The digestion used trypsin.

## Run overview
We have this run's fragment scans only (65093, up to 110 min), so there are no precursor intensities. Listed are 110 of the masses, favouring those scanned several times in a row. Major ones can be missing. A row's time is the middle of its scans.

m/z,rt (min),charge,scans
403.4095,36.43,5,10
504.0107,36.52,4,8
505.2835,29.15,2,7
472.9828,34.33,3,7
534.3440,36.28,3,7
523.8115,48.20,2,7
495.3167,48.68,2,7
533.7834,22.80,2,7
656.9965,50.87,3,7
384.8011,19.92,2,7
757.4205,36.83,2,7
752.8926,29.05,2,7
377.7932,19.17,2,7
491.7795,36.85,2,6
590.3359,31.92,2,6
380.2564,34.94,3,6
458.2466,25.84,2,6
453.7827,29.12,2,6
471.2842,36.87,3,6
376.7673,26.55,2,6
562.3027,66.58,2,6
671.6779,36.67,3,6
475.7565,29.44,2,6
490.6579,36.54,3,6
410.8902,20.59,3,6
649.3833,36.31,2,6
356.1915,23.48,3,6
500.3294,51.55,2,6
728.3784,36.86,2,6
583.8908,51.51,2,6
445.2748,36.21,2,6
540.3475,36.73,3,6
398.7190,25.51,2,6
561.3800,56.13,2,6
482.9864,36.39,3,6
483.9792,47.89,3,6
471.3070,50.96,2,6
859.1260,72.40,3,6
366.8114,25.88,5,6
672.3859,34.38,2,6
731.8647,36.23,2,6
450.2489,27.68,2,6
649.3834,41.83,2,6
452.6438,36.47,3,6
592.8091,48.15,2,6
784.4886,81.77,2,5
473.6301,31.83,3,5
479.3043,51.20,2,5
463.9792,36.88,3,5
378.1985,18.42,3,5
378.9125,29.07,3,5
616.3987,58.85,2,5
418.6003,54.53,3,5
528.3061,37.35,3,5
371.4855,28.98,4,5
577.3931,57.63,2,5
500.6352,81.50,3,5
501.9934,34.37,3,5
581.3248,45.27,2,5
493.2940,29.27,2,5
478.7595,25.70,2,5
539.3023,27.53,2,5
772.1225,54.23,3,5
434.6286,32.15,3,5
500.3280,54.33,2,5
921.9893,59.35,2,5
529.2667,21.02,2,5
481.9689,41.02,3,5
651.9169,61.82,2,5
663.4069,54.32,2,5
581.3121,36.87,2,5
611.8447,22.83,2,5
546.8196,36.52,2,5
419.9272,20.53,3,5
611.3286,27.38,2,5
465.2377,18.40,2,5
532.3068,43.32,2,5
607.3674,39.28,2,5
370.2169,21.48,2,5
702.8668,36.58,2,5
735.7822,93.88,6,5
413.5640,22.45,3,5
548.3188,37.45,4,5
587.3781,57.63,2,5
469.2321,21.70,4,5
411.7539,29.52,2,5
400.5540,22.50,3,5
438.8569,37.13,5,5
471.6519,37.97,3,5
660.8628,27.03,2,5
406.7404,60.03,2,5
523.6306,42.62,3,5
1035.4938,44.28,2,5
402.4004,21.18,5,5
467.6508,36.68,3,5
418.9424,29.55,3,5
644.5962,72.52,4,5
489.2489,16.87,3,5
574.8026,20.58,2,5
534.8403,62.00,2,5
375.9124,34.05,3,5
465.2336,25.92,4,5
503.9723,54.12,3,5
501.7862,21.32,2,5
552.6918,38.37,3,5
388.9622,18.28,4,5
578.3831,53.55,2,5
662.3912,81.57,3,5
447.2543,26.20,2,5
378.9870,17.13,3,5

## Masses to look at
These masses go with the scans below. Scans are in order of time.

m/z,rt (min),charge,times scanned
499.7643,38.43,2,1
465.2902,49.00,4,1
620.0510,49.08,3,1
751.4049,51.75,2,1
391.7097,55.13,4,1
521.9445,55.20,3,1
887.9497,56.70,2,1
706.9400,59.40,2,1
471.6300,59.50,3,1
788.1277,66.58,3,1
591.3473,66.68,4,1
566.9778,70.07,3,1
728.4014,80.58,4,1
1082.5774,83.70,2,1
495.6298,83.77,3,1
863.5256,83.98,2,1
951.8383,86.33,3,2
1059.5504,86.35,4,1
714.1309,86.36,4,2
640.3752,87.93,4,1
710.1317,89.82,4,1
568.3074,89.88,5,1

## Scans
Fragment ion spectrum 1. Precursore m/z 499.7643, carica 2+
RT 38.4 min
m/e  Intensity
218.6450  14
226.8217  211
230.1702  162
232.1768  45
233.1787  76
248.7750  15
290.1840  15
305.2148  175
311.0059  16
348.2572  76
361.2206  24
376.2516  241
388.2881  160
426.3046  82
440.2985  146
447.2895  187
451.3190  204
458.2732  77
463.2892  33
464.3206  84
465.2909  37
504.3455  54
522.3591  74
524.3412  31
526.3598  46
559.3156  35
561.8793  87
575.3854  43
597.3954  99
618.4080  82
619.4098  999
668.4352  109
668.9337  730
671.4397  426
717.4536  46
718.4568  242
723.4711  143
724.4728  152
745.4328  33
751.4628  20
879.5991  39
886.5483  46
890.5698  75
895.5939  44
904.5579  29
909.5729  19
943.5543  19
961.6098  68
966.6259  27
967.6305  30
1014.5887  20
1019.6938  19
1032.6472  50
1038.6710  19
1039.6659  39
Top candidate: unidentified

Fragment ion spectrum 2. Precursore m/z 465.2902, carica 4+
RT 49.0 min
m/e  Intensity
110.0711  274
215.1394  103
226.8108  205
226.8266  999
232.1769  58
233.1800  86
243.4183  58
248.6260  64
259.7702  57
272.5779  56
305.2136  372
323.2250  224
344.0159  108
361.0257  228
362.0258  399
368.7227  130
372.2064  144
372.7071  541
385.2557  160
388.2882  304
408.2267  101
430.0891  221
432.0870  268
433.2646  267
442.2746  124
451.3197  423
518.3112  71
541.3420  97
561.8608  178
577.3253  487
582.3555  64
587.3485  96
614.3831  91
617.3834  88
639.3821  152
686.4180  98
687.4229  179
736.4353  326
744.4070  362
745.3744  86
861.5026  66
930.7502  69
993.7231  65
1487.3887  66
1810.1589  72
Top candidate: [+304.2071]-SGQLK[+304.2071]PGMK[+304.2071] - 99%
Fragment assignments: tag ion 305.2136, y4++ 368.7227, y1 451.3197, b5++ 561.8608, b3 577.3253, y2 582.3555, y3 639.3821, y4 736.4353

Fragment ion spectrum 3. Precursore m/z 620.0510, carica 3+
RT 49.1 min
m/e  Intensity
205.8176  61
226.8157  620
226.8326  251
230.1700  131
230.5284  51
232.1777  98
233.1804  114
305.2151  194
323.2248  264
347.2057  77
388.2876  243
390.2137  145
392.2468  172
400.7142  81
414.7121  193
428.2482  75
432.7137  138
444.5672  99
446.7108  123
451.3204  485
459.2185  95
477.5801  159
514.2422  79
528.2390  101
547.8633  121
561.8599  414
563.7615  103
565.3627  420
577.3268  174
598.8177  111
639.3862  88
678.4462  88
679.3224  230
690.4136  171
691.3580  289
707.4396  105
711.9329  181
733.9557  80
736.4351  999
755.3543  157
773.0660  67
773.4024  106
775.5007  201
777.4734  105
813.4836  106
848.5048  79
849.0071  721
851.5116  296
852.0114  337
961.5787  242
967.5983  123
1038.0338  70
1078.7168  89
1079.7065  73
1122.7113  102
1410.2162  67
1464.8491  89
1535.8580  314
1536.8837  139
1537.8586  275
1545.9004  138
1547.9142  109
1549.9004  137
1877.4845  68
Same neutral mass as scan 2, in a different charge state and at about the same time. The peaks in common include scan 2's b3, b5++, y1, y3 and y4.
Top candidate: [+304.2071]-SGQLK[+304.2071]PGMK[+304.2071] - 99%
Fragment assignments: tag ion 305.2151, b1 392.2468, y1 451.3204, b5++ 561.8599, b3 577.3268, y3 639.3862, b4 690.4136, y8++ 733.9557, y4 736.4351, b5 1122.7113

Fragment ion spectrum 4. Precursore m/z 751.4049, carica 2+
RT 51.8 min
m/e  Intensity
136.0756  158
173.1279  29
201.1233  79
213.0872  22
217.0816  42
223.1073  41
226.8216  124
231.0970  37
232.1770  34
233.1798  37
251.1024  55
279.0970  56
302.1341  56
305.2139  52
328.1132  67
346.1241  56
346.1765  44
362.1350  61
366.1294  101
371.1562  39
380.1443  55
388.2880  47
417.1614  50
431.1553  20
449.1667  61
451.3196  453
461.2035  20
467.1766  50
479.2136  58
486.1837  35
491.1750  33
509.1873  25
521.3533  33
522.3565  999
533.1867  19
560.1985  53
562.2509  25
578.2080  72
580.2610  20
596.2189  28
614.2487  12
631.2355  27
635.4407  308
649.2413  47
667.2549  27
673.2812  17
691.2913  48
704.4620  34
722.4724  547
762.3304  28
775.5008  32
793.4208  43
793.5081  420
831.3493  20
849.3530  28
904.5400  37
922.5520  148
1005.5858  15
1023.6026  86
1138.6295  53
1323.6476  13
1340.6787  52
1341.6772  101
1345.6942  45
Top candidate: LSYDTEASIAK[+304.2071] - 99%
Fragment assignments: imm. Y 136.0756, a2 173.1279, b2 201.1233, TE-H2O internal 213.0872, DT internal 217.0816, SY-CO internal 223.1073, TE internal 231.0970, SY internal 251.1024, YD internal 279.0970, TEA internal 302.1341, tag ion 305.2139, DTE-H2O internal 328.1132, DTE internal 346.1241, b3-H2O 346.1765, YDT-H2O internal 362.1350, SYD internal 366.1294, YDT internal 380.1443, DTEA internal 417.1614, y1 451.3196, b4-H2O 461.2035, SYDT internal 467.1766, b4 479.2136, YDTE internal 509.1873, y2 522.3565, b5-H2O 562.2509, b5 580.2610, y3 635.4407, b6-H2O 691.2913, y4-H2O 704.4620, y4 722.4724, b7-H2O 762.3304, y5-H2O 775.5008, y5 793.5081, y6-H2O 904.5400, y6 922.5520, y7-H2O 1005.5858, y7 1023.6026, y8 1138.6295

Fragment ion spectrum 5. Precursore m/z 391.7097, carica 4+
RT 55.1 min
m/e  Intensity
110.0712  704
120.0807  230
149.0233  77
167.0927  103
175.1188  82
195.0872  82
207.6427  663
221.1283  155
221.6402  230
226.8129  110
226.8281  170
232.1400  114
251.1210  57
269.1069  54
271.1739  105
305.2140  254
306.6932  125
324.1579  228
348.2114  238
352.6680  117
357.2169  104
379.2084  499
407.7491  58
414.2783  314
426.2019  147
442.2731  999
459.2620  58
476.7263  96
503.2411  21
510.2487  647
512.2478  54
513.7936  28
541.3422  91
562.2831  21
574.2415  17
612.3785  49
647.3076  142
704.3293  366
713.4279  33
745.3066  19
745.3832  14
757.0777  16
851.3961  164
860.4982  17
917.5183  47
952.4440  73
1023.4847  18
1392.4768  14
Top candidate: [+304.2071]-HVATFGHMFGR - 99%
Fragment assignments: imm. H 110.0712, imm. F 120.0807, GH-CO internal 167.0927, y1 175.1188, GH internal 195.0872, b1++ 221.6402, y2 232.1400, HM internal 269.1069, b2++ 271.1739, tag ion 305.2140, b3++ 306.6932, y5++ 324.1579, b4-H2O++ 348.2114, y6++ 352.6680, b4++ 357.2169, y3 379.2084, a1 414.2783, y7++ 426.2019, b1 442.2731, b6++ 459.2620, y8++ 476.7263, y9-H2O++ 503.2411, y4 510.2487, y9++ 512.2478, b2 541.3422, b3 612.3785, y5 647.3076, y6 704.3293, b4 713.4279, y7 851.3961, b5 860.4982, b6 917.5183, y8 952.4440, y9 1023.4847

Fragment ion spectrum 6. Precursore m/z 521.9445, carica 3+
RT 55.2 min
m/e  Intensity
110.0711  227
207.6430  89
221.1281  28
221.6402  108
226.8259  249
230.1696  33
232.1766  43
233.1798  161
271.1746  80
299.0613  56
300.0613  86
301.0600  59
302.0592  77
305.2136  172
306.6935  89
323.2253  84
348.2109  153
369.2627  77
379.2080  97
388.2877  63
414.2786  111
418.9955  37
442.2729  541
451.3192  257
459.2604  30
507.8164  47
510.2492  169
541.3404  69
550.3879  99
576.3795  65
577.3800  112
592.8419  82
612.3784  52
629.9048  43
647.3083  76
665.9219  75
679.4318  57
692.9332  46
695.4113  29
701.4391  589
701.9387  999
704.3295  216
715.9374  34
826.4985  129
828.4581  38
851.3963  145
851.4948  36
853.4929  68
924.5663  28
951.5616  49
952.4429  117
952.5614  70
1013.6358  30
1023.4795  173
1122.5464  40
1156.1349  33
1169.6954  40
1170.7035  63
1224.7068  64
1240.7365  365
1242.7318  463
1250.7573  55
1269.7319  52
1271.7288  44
The same neutral mass as scan 5, at another charge and at about the same time. Recurring here: scan 5's b6++, y3, y4, y5, y6, y7, y8 and y9.
Top candidate: [+304.2071]-HVATFGHMFGR - 99%
Fragment assignments: imm. H 110.0711, b1++ 221.6402, b2++ 271.1746, tag ion 305.2136, b3++ 306.6935, b4-H2O++ 348.2109, y3 379.2080, a1 414.2786, b1 442.2729, b6++ 459.2604, y4 510.2492, b2 541.3404, b3 612.3784, y5 647.3083, b4-H2O 695.4113, y6 704.3295, y7 851.3963, y8 952.4429, y9 1023.4795, y10 1122.5464

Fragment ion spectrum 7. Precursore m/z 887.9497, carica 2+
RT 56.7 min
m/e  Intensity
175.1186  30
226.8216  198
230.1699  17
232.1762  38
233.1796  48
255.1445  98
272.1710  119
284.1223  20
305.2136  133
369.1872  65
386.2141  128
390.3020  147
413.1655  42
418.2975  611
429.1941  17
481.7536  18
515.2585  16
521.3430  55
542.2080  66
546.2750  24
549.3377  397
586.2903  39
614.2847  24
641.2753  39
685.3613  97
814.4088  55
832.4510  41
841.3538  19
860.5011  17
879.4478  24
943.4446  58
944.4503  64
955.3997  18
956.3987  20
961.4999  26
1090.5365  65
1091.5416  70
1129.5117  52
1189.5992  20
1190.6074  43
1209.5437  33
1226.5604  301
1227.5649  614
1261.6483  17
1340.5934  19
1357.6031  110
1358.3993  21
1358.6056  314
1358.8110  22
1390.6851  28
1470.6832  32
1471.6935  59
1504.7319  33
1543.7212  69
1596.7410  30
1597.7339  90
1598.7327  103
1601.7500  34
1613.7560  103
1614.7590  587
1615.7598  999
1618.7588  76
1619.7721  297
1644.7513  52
Top candidate: [+304.2071]-LMPGEEEVAENPR - 99%
Fragment assignments: y1 175.1186, y2-NH3 255.1445, y2 272.1710, PGE internal 284.1223, tag ion 305.2136, y3-NH3 369.1872, y3 386.2141, a1 390.3020, PGEE internal 413.1655, b1 418.2975, EEVA internal 429.1941, y4 515.2585, a2 521.3430, PGEEE internal 542.2080, b2 549.3377, y5 586.2903, PGEEEV internal 641.2753, y6 685.3613, y7 814.4088, b5 832.4510, y8 943.4446, y8 isotope 944.4503, b6 961.4999, b7 1090.5365, b7 isotope 1091.5416, y10 1129.5117, b8 1189.5992, y11-NH3 1209.5437, y11 1226.5604, y12 1357.6031

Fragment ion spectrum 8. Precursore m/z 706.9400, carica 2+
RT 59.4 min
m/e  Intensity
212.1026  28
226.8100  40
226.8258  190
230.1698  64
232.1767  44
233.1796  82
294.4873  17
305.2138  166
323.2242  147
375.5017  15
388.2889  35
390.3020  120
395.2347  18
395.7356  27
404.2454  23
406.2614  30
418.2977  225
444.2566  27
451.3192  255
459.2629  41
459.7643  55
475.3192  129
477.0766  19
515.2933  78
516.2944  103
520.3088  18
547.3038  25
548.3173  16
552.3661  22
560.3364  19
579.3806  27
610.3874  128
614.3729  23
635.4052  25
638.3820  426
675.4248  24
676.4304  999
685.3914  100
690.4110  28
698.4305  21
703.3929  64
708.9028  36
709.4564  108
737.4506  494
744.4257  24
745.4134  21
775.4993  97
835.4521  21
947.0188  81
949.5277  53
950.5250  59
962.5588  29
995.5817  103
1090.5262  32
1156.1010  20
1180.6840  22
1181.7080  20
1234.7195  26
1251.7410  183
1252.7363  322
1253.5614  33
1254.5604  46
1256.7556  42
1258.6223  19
Top candidate: [+304.2071]-IGYVPQK[+304.2071] - 99%
Fragment assignments: tag ion 305.2138, a1 390.3020, b1 418.2977, y1 451.3192, b2 475.3192, y2 579.3806, a3 610.3874, b3 638.3820, y3 676.4304, precursor-NH3++ 698.4305, a4 709.4564, b4 737.4506, y4 775.4993, b6 962.5588, y6 995.5817

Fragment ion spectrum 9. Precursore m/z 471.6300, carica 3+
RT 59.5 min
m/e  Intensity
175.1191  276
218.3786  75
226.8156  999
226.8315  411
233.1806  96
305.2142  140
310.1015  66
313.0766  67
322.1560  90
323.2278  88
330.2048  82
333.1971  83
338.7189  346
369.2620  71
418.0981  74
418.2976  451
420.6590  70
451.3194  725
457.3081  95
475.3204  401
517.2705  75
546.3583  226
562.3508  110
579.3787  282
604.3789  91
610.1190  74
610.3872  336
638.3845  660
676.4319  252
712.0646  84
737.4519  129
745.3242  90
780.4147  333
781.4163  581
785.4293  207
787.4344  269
Same neutral mass as scan 8, in a different charge state and at about the same time. The peaks in common include scan 8's b1, b2, b3, b4, y1, y2 and y3.
Top candidate: [+304.2071]-IGYVPQK[+304.2071] - 98%
Fragment assignments: tag ion 305.2142, y3-NH3++ 330.2048, y3++ 338.7189, b1 418.2976, y1 451.3194, b2-H2O 457.3081, b2 475.3204, y2-NH3 562.3508, y2 579.3787, a3 610.3872, b3 638.3845, y3 676.4319, b4 737.4519

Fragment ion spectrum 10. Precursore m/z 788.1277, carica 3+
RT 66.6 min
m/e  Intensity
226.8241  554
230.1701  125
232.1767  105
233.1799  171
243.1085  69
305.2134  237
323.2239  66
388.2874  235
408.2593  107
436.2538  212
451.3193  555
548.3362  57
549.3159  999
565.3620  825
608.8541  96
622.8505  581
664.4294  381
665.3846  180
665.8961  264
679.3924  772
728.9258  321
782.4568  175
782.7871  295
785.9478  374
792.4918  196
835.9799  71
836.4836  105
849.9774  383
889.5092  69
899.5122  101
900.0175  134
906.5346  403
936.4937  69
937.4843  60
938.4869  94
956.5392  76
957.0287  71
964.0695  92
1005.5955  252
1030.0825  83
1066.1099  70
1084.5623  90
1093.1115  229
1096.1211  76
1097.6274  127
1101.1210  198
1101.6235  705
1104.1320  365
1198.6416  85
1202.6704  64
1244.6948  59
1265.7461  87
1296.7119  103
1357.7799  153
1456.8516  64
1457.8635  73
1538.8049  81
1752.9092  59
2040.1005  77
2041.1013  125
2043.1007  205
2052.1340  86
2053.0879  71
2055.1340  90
Top candidate: [+304.2071]-MGK[+304.2071]GDFIVNQVNK[+304.2071] - 99%
Fragment assignments: NQ internal 243.1085, tag ion 305.2134, a1 408.2593, b1 436.2538, y1 451.3193, y2-NH3 548.3362, b5++ 549.3159, y2 565.3620, b6++ 622.8505, y3 664.4294, b7++ 679.3924, b8++ 728.9258, precursor-NH3+++ 782.4568, precursor-NH3+++ isotope 782.7871, b9++ 785.9478, y4 792.4918, b10++ 849.9774, y5-NH3 889.5092, b11++ 899.5122, b11++ isotope 900.0175, y5 906.5346, b12++ 956.5392, y12++ 964.0695, y6 1005.5955, b5 1097.6274, b6 1244.6948, y8 1265.7461, b7 1357.7799, b8 1456.8516, b8 isotope 1457.8635

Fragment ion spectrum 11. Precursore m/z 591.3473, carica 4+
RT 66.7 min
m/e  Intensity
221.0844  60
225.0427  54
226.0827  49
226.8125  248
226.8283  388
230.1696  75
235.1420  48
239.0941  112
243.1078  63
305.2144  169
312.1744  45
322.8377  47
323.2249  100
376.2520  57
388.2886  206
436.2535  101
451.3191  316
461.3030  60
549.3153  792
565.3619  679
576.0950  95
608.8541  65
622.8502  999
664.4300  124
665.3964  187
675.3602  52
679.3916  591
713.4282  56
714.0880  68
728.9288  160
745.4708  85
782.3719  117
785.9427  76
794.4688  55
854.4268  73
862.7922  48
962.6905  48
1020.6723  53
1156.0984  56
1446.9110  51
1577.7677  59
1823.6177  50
Same neutral mass as scan 10, in a different charge state and at about the same time. The peaks in common include that scan's b5++, b6++, b7++, b8++, b9++, y1, y2 and y3.
Top candidate: [+304.2071]-MGK[+304.2071]GDFIVNQVNK[+304.2071] - 99%
Fragment assignments: NQ internal 243.1078, tag ion 305.2144, b1 436.2535, y1 451.3191, b5++ 549.3153, y2 565.3619, b6++ 622.8502, y3 664.4300, b7++ 679.3916, b8++ 728.9288, b9++ 785.9427

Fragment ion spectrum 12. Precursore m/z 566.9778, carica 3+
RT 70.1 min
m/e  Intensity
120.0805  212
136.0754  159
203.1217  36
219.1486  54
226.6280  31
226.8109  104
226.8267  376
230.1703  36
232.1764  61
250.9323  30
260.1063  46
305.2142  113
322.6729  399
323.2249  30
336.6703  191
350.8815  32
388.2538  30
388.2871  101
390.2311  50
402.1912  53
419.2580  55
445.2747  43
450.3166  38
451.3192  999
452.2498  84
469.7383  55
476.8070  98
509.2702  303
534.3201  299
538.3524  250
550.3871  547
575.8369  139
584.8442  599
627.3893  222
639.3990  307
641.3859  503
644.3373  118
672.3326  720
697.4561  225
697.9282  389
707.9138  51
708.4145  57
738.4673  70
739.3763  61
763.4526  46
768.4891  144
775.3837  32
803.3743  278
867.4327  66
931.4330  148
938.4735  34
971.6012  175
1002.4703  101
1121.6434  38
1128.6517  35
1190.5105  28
Top candidate: [+304.2071]-M[+15.9949]GYMQAFVK[+304.2071] - 99%
Fragment assignments: imm. F 120.0805, imm. Y 136.0754, MQ internal 260.1063, tag ion 305.2142, b2-CH4SO 445.2747, y1 451.3192, b1 452.2498, b2 509.2702, y2 550.3871, a3 644.3373, b3 672.3326, y3 697.4561, b4-CH4SO 739.3763, y4 768.4891, a4 775.3837, b4 803.3743, b5-CH4SO 867.4327, b5 931.4330, b6-CH4SO 938.4735, b6 1002.4703

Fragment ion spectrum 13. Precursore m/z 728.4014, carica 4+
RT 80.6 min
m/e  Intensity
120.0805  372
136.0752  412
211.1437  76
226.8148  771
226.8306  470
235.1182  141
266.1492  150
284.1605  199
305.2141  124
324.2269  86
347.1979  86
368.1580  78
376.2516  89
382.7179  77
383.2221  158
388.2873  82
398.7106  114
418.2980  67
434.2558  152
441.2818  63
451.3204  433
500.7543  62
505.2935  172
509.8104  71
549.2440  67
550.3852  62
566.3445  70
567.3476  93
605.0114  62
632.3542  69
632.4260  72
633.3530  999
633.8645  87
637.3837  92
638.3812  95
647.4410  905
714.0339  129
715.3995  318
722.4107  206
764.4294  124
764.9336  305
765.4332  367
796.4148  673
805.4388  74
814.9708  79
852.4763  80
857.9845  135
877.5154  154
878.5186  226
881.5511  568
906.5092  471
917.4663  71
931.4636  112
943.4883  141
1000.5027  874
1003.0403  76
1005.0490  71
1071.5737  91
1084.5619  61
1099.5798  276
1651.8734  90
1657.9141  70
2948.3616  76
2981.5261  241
Top candidate: [+304.2071]-EAQYFGVPSVVYTFHPHPVK[+304.2071] - 99%
Fragment assignments: imm. F 120.0805, imm. Y 136.0752, HP internal 235.1182, VPS-H2O internal 266.1492, VPS internal 284.1605, tag ion 305.2141, y3++ 324.2269, YFG internal 368.1580, b1 434.2558, y5++ 441.2818, y1 451.3204, b2 505.2935, y6++ 509.8104, YTFH internal 549.2440, y2 550.3852, b3 633.3530, y8++ 633.8645, y3 647.4410, y9++ 715.3995, y10++ 764.9336, y10++ isotope 765.4332, b4 796.4148, y12++ 857.9845, y5 881.5511, y13++ 906.5092, b5 943.4883, b6 1000.5027, a7 1071.5737, b7 1099.5798

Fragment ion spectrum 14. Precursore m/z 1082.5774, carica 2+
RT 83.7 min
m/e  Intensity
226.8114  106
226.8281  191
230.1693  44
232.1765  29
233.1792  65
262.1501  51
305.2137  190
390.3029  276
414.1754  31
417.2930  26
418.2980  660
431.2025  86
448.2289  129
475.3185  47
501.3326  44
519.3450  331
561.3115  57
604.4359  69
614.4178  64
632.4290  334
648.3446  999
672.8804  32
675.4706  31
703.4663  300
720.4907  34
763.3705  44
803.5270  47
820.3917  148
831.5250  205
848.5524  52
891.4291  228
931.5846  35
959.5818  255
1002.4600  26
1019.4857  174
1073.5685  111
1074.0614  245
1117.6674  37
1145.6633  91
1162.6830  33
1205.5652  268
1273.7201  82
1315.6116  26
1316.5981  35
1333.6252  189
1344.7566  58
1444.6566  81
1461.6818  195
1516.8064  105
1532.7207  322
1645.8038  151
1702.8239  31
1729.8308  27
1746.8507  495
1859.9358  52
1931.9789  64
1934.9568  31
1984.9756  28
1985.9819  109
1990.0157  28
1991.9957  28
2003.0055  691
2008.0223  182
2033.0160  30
Top candidate: [+304.2071]-ITLAQQWQAGDSIWSR - 99%
Fragment assignments: y2 262.1501, tag ion 305.2137, a1 390.3029, b1 418.2980, y3-NH3 431.2025, y3 448.2289, b2-H2O 501.3326, b2 519.3450, y4 561.3115, a3 604.4359, b3-H2O 614.4178, b3 632.4290, y5 648.3446, a4 675.4706, b4 703.4663, y6 763.3705, a5 803.5270, y7 820.3917, b5 831.5250, y8 891.4291, a6 931.5846, b6 959.5818, y9-NH3 1002.4600, y9 1019.4857, precursor-H2O++ 1073.5685, precursor-NH3++ 1074.0614, a7 1117.6674, b7 1145.6633, y10 1205.5652, b8 1273.7201, y11-H2O 1315.6116, y11-NH3 1316.5981, y11 1333.6252, b9 1344.7566, y12-NH3 1444.6566, y12 1461.6818, b11 1516.8064, y13 1532.7207, y14 1645.8038, y15-NH3 1729.8308, y15 1746.8507, b15 1990.0157

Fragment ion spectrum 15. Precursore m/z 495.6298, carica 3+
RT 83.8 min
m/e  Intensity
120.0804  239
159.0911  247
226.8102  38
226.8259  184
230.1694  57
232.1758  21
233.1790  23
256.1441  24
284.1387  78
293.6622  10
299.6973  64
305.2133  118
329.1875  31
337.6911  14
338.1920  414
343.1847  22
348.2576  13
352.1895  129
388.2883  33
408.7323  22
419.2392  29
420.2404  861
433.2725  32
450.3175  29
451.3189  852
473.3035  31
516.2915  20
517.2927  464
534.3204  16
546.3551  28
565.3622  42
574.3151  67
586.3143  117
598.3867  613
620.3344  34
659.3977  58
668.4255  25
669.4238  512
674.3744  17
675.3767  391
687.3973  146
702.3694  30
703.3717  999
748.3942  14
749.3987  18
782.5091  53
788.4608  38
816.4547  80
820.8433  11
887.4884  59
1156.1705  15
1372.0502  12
Top candidate: [+304.2071]-DPWLAFK[+304.2071] - 99%
Fragment assignments: imm. F 120.0804, imm. W 159.0911, PW-CO internal 256.1441, PW internal 284.1387, y2++ 299.6973, tag ion 305.2133, b1 420.2404, y1 451.3189, b2 517.2927, y2 598.3867, y3 669.4238, a3 675.3767, b3 703.3717, y4 782.5091, a4 788.4608, b4 816.4547, b5 887.4884

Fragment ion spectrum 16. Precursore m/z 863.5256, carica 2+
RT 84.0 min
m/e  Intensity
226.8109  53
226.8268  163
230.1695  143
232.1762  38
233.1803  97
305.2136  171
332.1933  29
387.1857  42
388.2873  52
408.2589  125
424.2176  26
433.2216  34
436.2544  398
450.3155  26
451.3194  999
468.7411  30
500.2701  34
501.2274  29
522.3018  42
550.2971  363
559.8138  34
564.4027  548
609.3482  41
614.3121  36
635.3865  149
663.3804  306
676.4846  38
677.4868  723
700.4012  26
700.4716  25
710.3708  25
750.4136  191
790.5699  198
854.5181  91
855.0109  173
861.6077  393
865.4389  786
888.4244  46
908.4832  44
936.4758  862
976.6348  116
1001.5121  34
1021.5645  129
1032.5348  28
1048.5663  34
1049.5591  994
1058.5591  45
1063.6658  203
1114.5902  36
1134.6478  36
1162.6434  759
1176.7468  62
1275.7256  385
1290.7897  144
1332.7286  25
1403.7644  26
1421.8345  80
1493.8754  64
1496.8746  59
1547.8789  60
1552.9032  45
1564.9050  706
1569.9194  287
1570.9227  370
Top candidate: [+304.2071]-MNLSDAILIK[+304.2071] - 99%
Fragment assignments: tag ion 305.2136, LSDA internal 387.1857, a1 408.2589, b1 436.2544, y1 451.3194, a2 522.3018, b2 550.2971, y2 564.4027, a3 635.3865, b3 663.3804, y3 677.4868, b4 750.4136, y4 790.5699, precursor-H2O++ 854.5181, precursor-NH3++ 855.0109, y5 861.6077, b5 865.4389, a6 908.4832, b6 936.4758, y6 976.6348, a7 1021.5645, b7-NH3 1032.5348, b7 1049.5591, y7 1063.6658, a8 1134.6478, b8 1162.6434, y8 1176.7468, b9 1275.7256, y9 1290.7897

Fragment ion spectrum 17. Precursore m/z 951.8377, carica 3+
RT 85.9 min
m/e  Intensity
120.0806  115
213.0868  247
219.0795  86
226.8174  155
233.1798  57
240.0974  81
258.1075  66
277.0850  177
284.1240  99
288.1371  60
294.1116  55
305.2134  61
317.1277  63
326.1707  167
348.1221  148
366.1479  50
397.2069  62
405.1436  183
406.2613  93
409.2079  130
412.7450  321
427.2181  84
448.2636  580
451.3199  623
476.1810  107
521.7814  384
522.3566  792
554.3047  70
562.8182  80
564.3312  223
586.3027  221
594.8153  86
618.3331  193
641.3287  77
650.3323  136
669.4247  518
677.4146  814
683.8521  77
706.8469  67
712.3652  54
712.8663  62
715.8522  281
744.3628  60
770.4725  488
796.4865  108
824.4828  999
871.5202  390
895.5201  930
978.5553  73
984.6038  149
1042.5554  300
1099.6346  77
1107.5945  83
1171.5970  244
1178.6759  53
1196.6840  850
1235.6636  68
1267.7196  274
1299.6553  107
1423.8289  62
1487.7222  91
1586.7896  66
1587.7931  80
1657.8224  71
Top candidate: [+304.2071]-TGTLFAM[+15.9949]EQMGVAPDLTTFAK[+304.2071] - 99%
Fragment assignments: imm. F 120.0806, PD internal 213.0868, AM[+15.9949] internal 219.0795, EQ-H2O internal 240.0974, EQ internal 258.1075, M[+15.9949]E internal 277.0850, APD internal 284.1240, MGV internal 288.1371, tag ion 305.2134, QMG internal 317.1277, PDL internal 326.1707, AM[+15.9949]E internal 348.1221, FAM[+15.9949] internal 366.1479, APDL internal 397.2069, M[+15.9949]EQ internal 405.1436, b1 406.2613, PDLT internal 427.2181, y1 451.3199, AM[+15.9949]EQ internal 476.1810, y2 522.3566, b3 564.3312, y3 669.4247, b4 677.4146, y4 770.4725, a5 796.4865, b5 824.4828, y5 871.5202, b6 895.5201, b7-CH4SO 978.5553, y6 984.6038, b7 1042.5554, y7 1099.6346, b8-CH4SO 1107.5945, b8 1171.5970, y8-H2O 1178.6759, y8 1196.6840, b9-CH4SO 1235.6636, y9 1267.7196, b9 1299.6553, b11 1487.7222, b12 1586.7896, b12 isotope 1587.7931, b13 1657.8224

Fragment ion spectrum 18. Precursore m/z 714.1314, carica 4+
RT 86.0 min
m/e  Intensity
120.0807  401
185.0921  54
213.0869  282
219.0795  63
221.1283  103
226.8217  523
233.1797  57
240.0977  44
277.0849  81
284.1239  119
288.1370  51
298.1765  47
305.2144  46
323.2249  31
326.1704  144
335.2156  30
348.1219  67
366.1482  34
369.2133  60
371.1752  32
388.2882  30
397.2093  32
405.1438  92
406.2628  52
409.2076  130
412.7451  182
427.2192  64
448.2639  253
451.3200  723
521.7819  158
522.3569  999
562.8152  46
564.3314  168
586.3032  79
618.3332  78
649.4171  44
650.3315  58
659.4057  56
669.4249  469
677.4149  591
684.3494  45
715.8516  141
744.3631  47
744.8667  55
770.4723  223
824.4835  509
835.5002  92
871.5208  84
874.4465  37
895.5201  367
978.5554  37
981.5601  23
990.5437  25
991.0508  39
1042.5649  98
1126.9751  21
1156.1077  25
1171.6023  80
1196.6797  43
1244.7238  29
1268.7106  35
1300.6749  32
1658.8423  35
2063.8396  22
The same neutral mass as scan 17, in a different charge state and at about the same time. Recurring here: scan 17's b7, b8, y1, y2, y3, y4, y5 and y8.
Top candidate: [+304.2071]-TGTLFAM[+15.9949]EQMGVAPDLTTFAK[+304.2071] - 99%
Fragment assignments: imm. F 120.0807, PD-CO internal 185.0921, PD internal 213.0869, AM[+15.9949] internal 219.0795, M[+15.9949]E internal 277.0849, APD internal 284.1239, MGV internal 288.1370, tag ion 305.2144, PDL internal 326.1704, y3++ 335.2156, AM[+15.9949]E internal 348.1219, FAM[+15.9949] internal 366.1482, APDL internal 397.2093, M[+15.9949]EQ internal 405.1438, b1 406.2628, PDLT internal 427.2192, y1 451.3200, y2 522.3569, b3 564.3314, a4 649.4171, b4-H2O 659.4057, y3 669.4249, b4 677.4149, y4 770.4723, b5 824.4835, y5 871.5208, b6 895.5201, b7-CH4SO 978.5554, b7 1042.5649, b8 1171.6023, y8 1196.6797

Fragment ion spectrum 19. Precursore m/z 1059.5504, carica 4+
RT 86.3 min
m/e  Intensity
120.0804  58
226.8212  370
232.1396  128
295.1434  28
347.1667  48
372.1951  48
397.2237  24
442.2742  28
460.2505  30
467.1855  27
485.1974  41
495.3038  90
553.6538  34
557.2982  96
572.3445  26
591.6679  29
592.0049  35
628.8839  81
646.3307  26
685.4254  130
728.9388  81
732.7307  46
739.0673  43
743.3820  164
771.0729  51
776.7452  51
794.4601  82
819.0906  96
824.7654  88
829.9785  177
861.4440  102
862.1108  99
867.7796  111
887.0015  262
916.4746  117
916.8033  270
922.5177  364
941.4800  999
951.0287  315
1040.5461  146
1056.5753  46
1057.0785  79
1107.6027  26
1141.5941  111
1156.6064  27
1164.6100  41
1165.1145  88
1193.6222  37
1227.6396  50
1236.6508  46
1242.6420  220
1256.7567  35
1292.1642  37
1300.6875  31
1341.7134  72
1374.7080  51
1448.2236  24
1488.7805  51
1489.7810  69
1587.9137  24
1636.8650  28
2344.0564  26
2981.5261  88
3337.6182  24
Top candidate: unknown

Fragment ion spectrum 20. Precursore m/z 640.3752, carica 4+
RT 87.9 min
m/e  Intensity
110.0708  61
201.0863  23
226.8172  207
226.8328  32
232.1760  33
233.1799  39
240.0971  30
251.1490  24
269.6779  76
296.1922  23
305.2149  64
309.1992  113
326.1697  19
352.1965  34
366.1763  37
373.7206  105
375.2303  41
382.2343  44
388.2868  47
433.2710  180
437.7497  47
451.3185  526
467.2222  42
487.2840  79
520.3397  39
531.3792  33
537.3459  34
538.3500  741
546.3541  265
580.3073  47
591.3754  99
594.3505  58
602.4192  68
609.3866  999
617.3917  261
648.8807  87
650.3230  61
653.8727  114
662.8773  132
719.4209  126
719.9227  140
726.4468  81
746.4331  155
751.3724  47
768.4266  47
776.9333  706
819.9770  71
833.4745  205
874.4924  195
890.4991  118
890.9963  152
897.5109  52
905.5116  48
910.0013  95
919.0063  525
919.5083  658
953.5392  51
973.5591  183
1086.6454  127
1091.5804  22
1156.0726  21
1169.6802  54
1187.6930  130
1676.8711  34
Top candidate: [+304.2071]-QLAEQVLTHLDLNGIASK[+304.2071] - 99%
Fragment assignments: imm. H 110.0708, AE internal 201.0863, HL internal 251.1490, y2++ 269.6779, y3-H2O++ 296.1922, tag ion 305.2149, LTH internal 352.1965, HLD internal 366.1763, b1 433.2710, y1 451.3185, THLD internal 467.2222, y2-H2O 520.3397, y2 538.3500, b2 546.3541, y3-H2O 591.3754, y3 609.3866, b3 617.3917, b9-H2O++ 653.8727, b9++ 662.8773, b10++ 719.4209, b10++ isotope 719.9227, b4 746.4331, b11-NH3++ 768.4266, b11++ 776.9333, b12++ 833.4745, b5 874.4924, b13++ 890.4991, b13++ isotope 890.9963, b14-H2O++ 910.0013, b14++ 919.0063, b14++ isotope 919.5083, b6 973.5591, b7 1086.6454, b8-H2O 1169.6802, b8 1187.6930

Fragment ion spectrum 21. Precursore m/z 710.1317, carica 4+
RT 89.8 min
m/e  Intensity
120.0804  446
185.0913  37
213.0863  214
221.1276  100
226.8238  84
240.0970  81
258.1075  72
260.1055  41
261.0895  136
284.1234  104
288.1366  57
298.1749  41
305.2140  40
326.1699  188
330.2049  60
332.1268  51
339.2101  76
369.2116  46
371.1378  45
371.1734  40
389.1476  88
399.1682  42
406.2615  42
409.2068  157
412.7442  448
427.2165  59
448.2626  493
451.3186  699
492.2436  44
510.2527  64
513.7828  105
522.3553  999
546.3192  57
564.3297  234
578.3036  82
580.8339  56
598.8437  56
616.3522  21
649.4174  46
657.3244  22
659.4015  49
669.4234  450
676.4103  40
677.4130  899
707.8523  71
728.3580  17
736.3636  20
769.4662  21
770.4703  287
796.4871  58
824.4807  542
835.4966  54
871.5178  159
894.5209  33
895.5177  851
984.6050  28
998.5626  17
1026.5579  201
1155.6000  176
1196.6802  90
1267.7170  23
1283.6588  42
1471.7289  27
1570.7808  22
Compared with scan 17, this peptide measures about 15.99 Da lighter. The peaks in common include that scan's y1, y2, y3, y4, y5, y6, y8 and y9. Shifted by that mass: scan 17's b7 to 1026.5579, b8 to 1155.6000, b9 to 1283.6588, b11 to 1471.7289, b12 to 1570.7808.
Top candidate: [+304.2071]-TGTLFAMEQMGVAPDLTTFAK[+304.2071] - 99%
Fragment assignments: imm. F 120.0804, PD-CO internal 185.0913, PD internal 213.0863, EQ-H2O internal 240.0970, EQ internal 258.1075, QM internal 260.1055, ME internal 261.0895, APD internal 284.1234, MGV internal 288.1366, tag ion 305.2140, PDL internal 326.1699, AME internal 332.1268, MEQ-H2O internal 371.1378, MEQ internal 389.1476, b1 406.2615, PDLT internal 427.2165, y1 451.3186, y2 522.3553, b3-H2O 546.3192, b3 564.3297, y8++ 598.8437, a4 649.4174, b4-H2O 659.4015, y3 669.4234, b4 677.4130, y4 770.4703, a5 796.4871, b5 824.4807, y5 871.5178, b6 895.5177, y6 984.6050, a7 998.5626, b7 1026.5579, b8 1155.6000, y8 1196.6802, y9 1267.7170, b9 1283.6588, b11 1471.7289, b12 1570.7808

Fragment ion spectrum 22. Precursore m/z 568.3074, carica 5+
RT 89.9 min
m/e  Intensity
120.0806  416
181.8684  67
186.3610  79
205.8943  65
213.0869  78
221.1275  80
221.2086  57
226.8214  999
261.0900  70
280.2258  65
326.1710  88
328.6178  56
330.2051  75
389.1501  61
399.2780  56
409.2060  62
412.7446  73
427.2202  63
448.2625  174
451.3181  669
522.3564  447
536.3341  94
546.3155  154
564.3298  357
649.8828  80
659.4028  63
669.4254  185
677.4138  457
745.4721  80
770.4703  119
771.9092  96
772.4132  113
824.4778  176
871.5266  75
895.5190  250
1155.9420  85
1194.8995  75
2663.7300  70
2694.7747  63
The same neutral mass as scan 21, in a different charge state and at about the same time. Recurring here: scan 21's b4, b5, b6, y1, y2, y3, y4 and y5.
Top candidate: [+304.2071]-TGTLFAMEQMGVAPDLTTFAK[+304.2071] - 90%
Fragment assignments: imm. F 120.0806, PD internal 213.0869, ME internal 261.0900, PDL internal 326.1710, MEQ internal 389.1501, PDLT internal 427.2202, y1 451.3181, y2 522.3564, a3 536.3341, b3-H2O 546.3155, b3 564.3298, b4-H2O 659.4028, y3 669.4254, b4 677.4138, y4 770.4703, b5 824.4778, y5 871.5266, b6 895.5190

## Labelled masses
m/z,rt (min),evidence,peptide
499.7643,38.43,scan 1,unassigned
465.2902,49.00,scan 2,[+304.2071]-SGQLK[+304.2071]PGMK[+304.2071]
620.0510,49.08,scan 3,[+304.2071]-SGQLK[+304.2071]PGMK[+304.2071]
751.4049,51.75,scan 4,LSYDTEASIAK[+304.2071]
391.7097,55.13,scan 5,[+304.2071]-HVATFGHMFGR
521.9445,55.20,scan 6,[+304.2071]-HVATFGHMFGR
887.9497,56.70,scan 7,[+304.2071]-LMPGEEEVAENPR
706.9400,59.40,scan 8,[+304.2071]-IGYVPQK[+304.2071]
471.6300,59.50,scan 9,[+304.2071]-IGYVPQK[+304.2071]
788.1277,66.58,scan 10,[+304.2071]-MGK[+304.2071]GDFIVNQVNK[+304.2071]
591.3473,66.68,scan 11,[+304.2071]-MGK[+304.2071]GDFIVNQVNK[+304.2071]
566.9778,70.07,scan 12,[+304.2071]-M[+15.9949]GYMQAFVK[+304.2071]
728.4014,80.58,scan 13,[+304.2071]-EAQYFGVPSVVYTFHPHPVK[+304.2071]
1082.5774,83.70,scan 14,[+304.2071]-ITLAQQWQAGDSIWSR
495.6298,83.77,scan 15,[+304.2071]-DPWLAFK[+304.2071]
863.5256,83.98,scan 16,[+304.2071]-MNLSDAILIK[+304.2071]
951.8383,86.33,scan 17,[+304.2071]-TGTLFAM[+15.9949]EQMGVAPDLTTFAK[+304.2071]
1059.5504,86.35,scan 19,unassigned
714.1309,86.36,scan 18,[+304.2071]-TGTLFAM[+15.9949]EQMGVAPDLTTFAK[+304.2071]
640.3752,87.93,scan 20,[+304.2071]-QLAEQVLTHLDLNGIASK[+304.2071]
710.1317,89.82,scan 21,[+304.2071]-TGTLFAMEQMGVAPDLTTFAK[+304.2071]
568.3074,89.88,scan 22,[+304.2071]-TGTLFAMEQMGVAPDLTTFAK[+304.2071]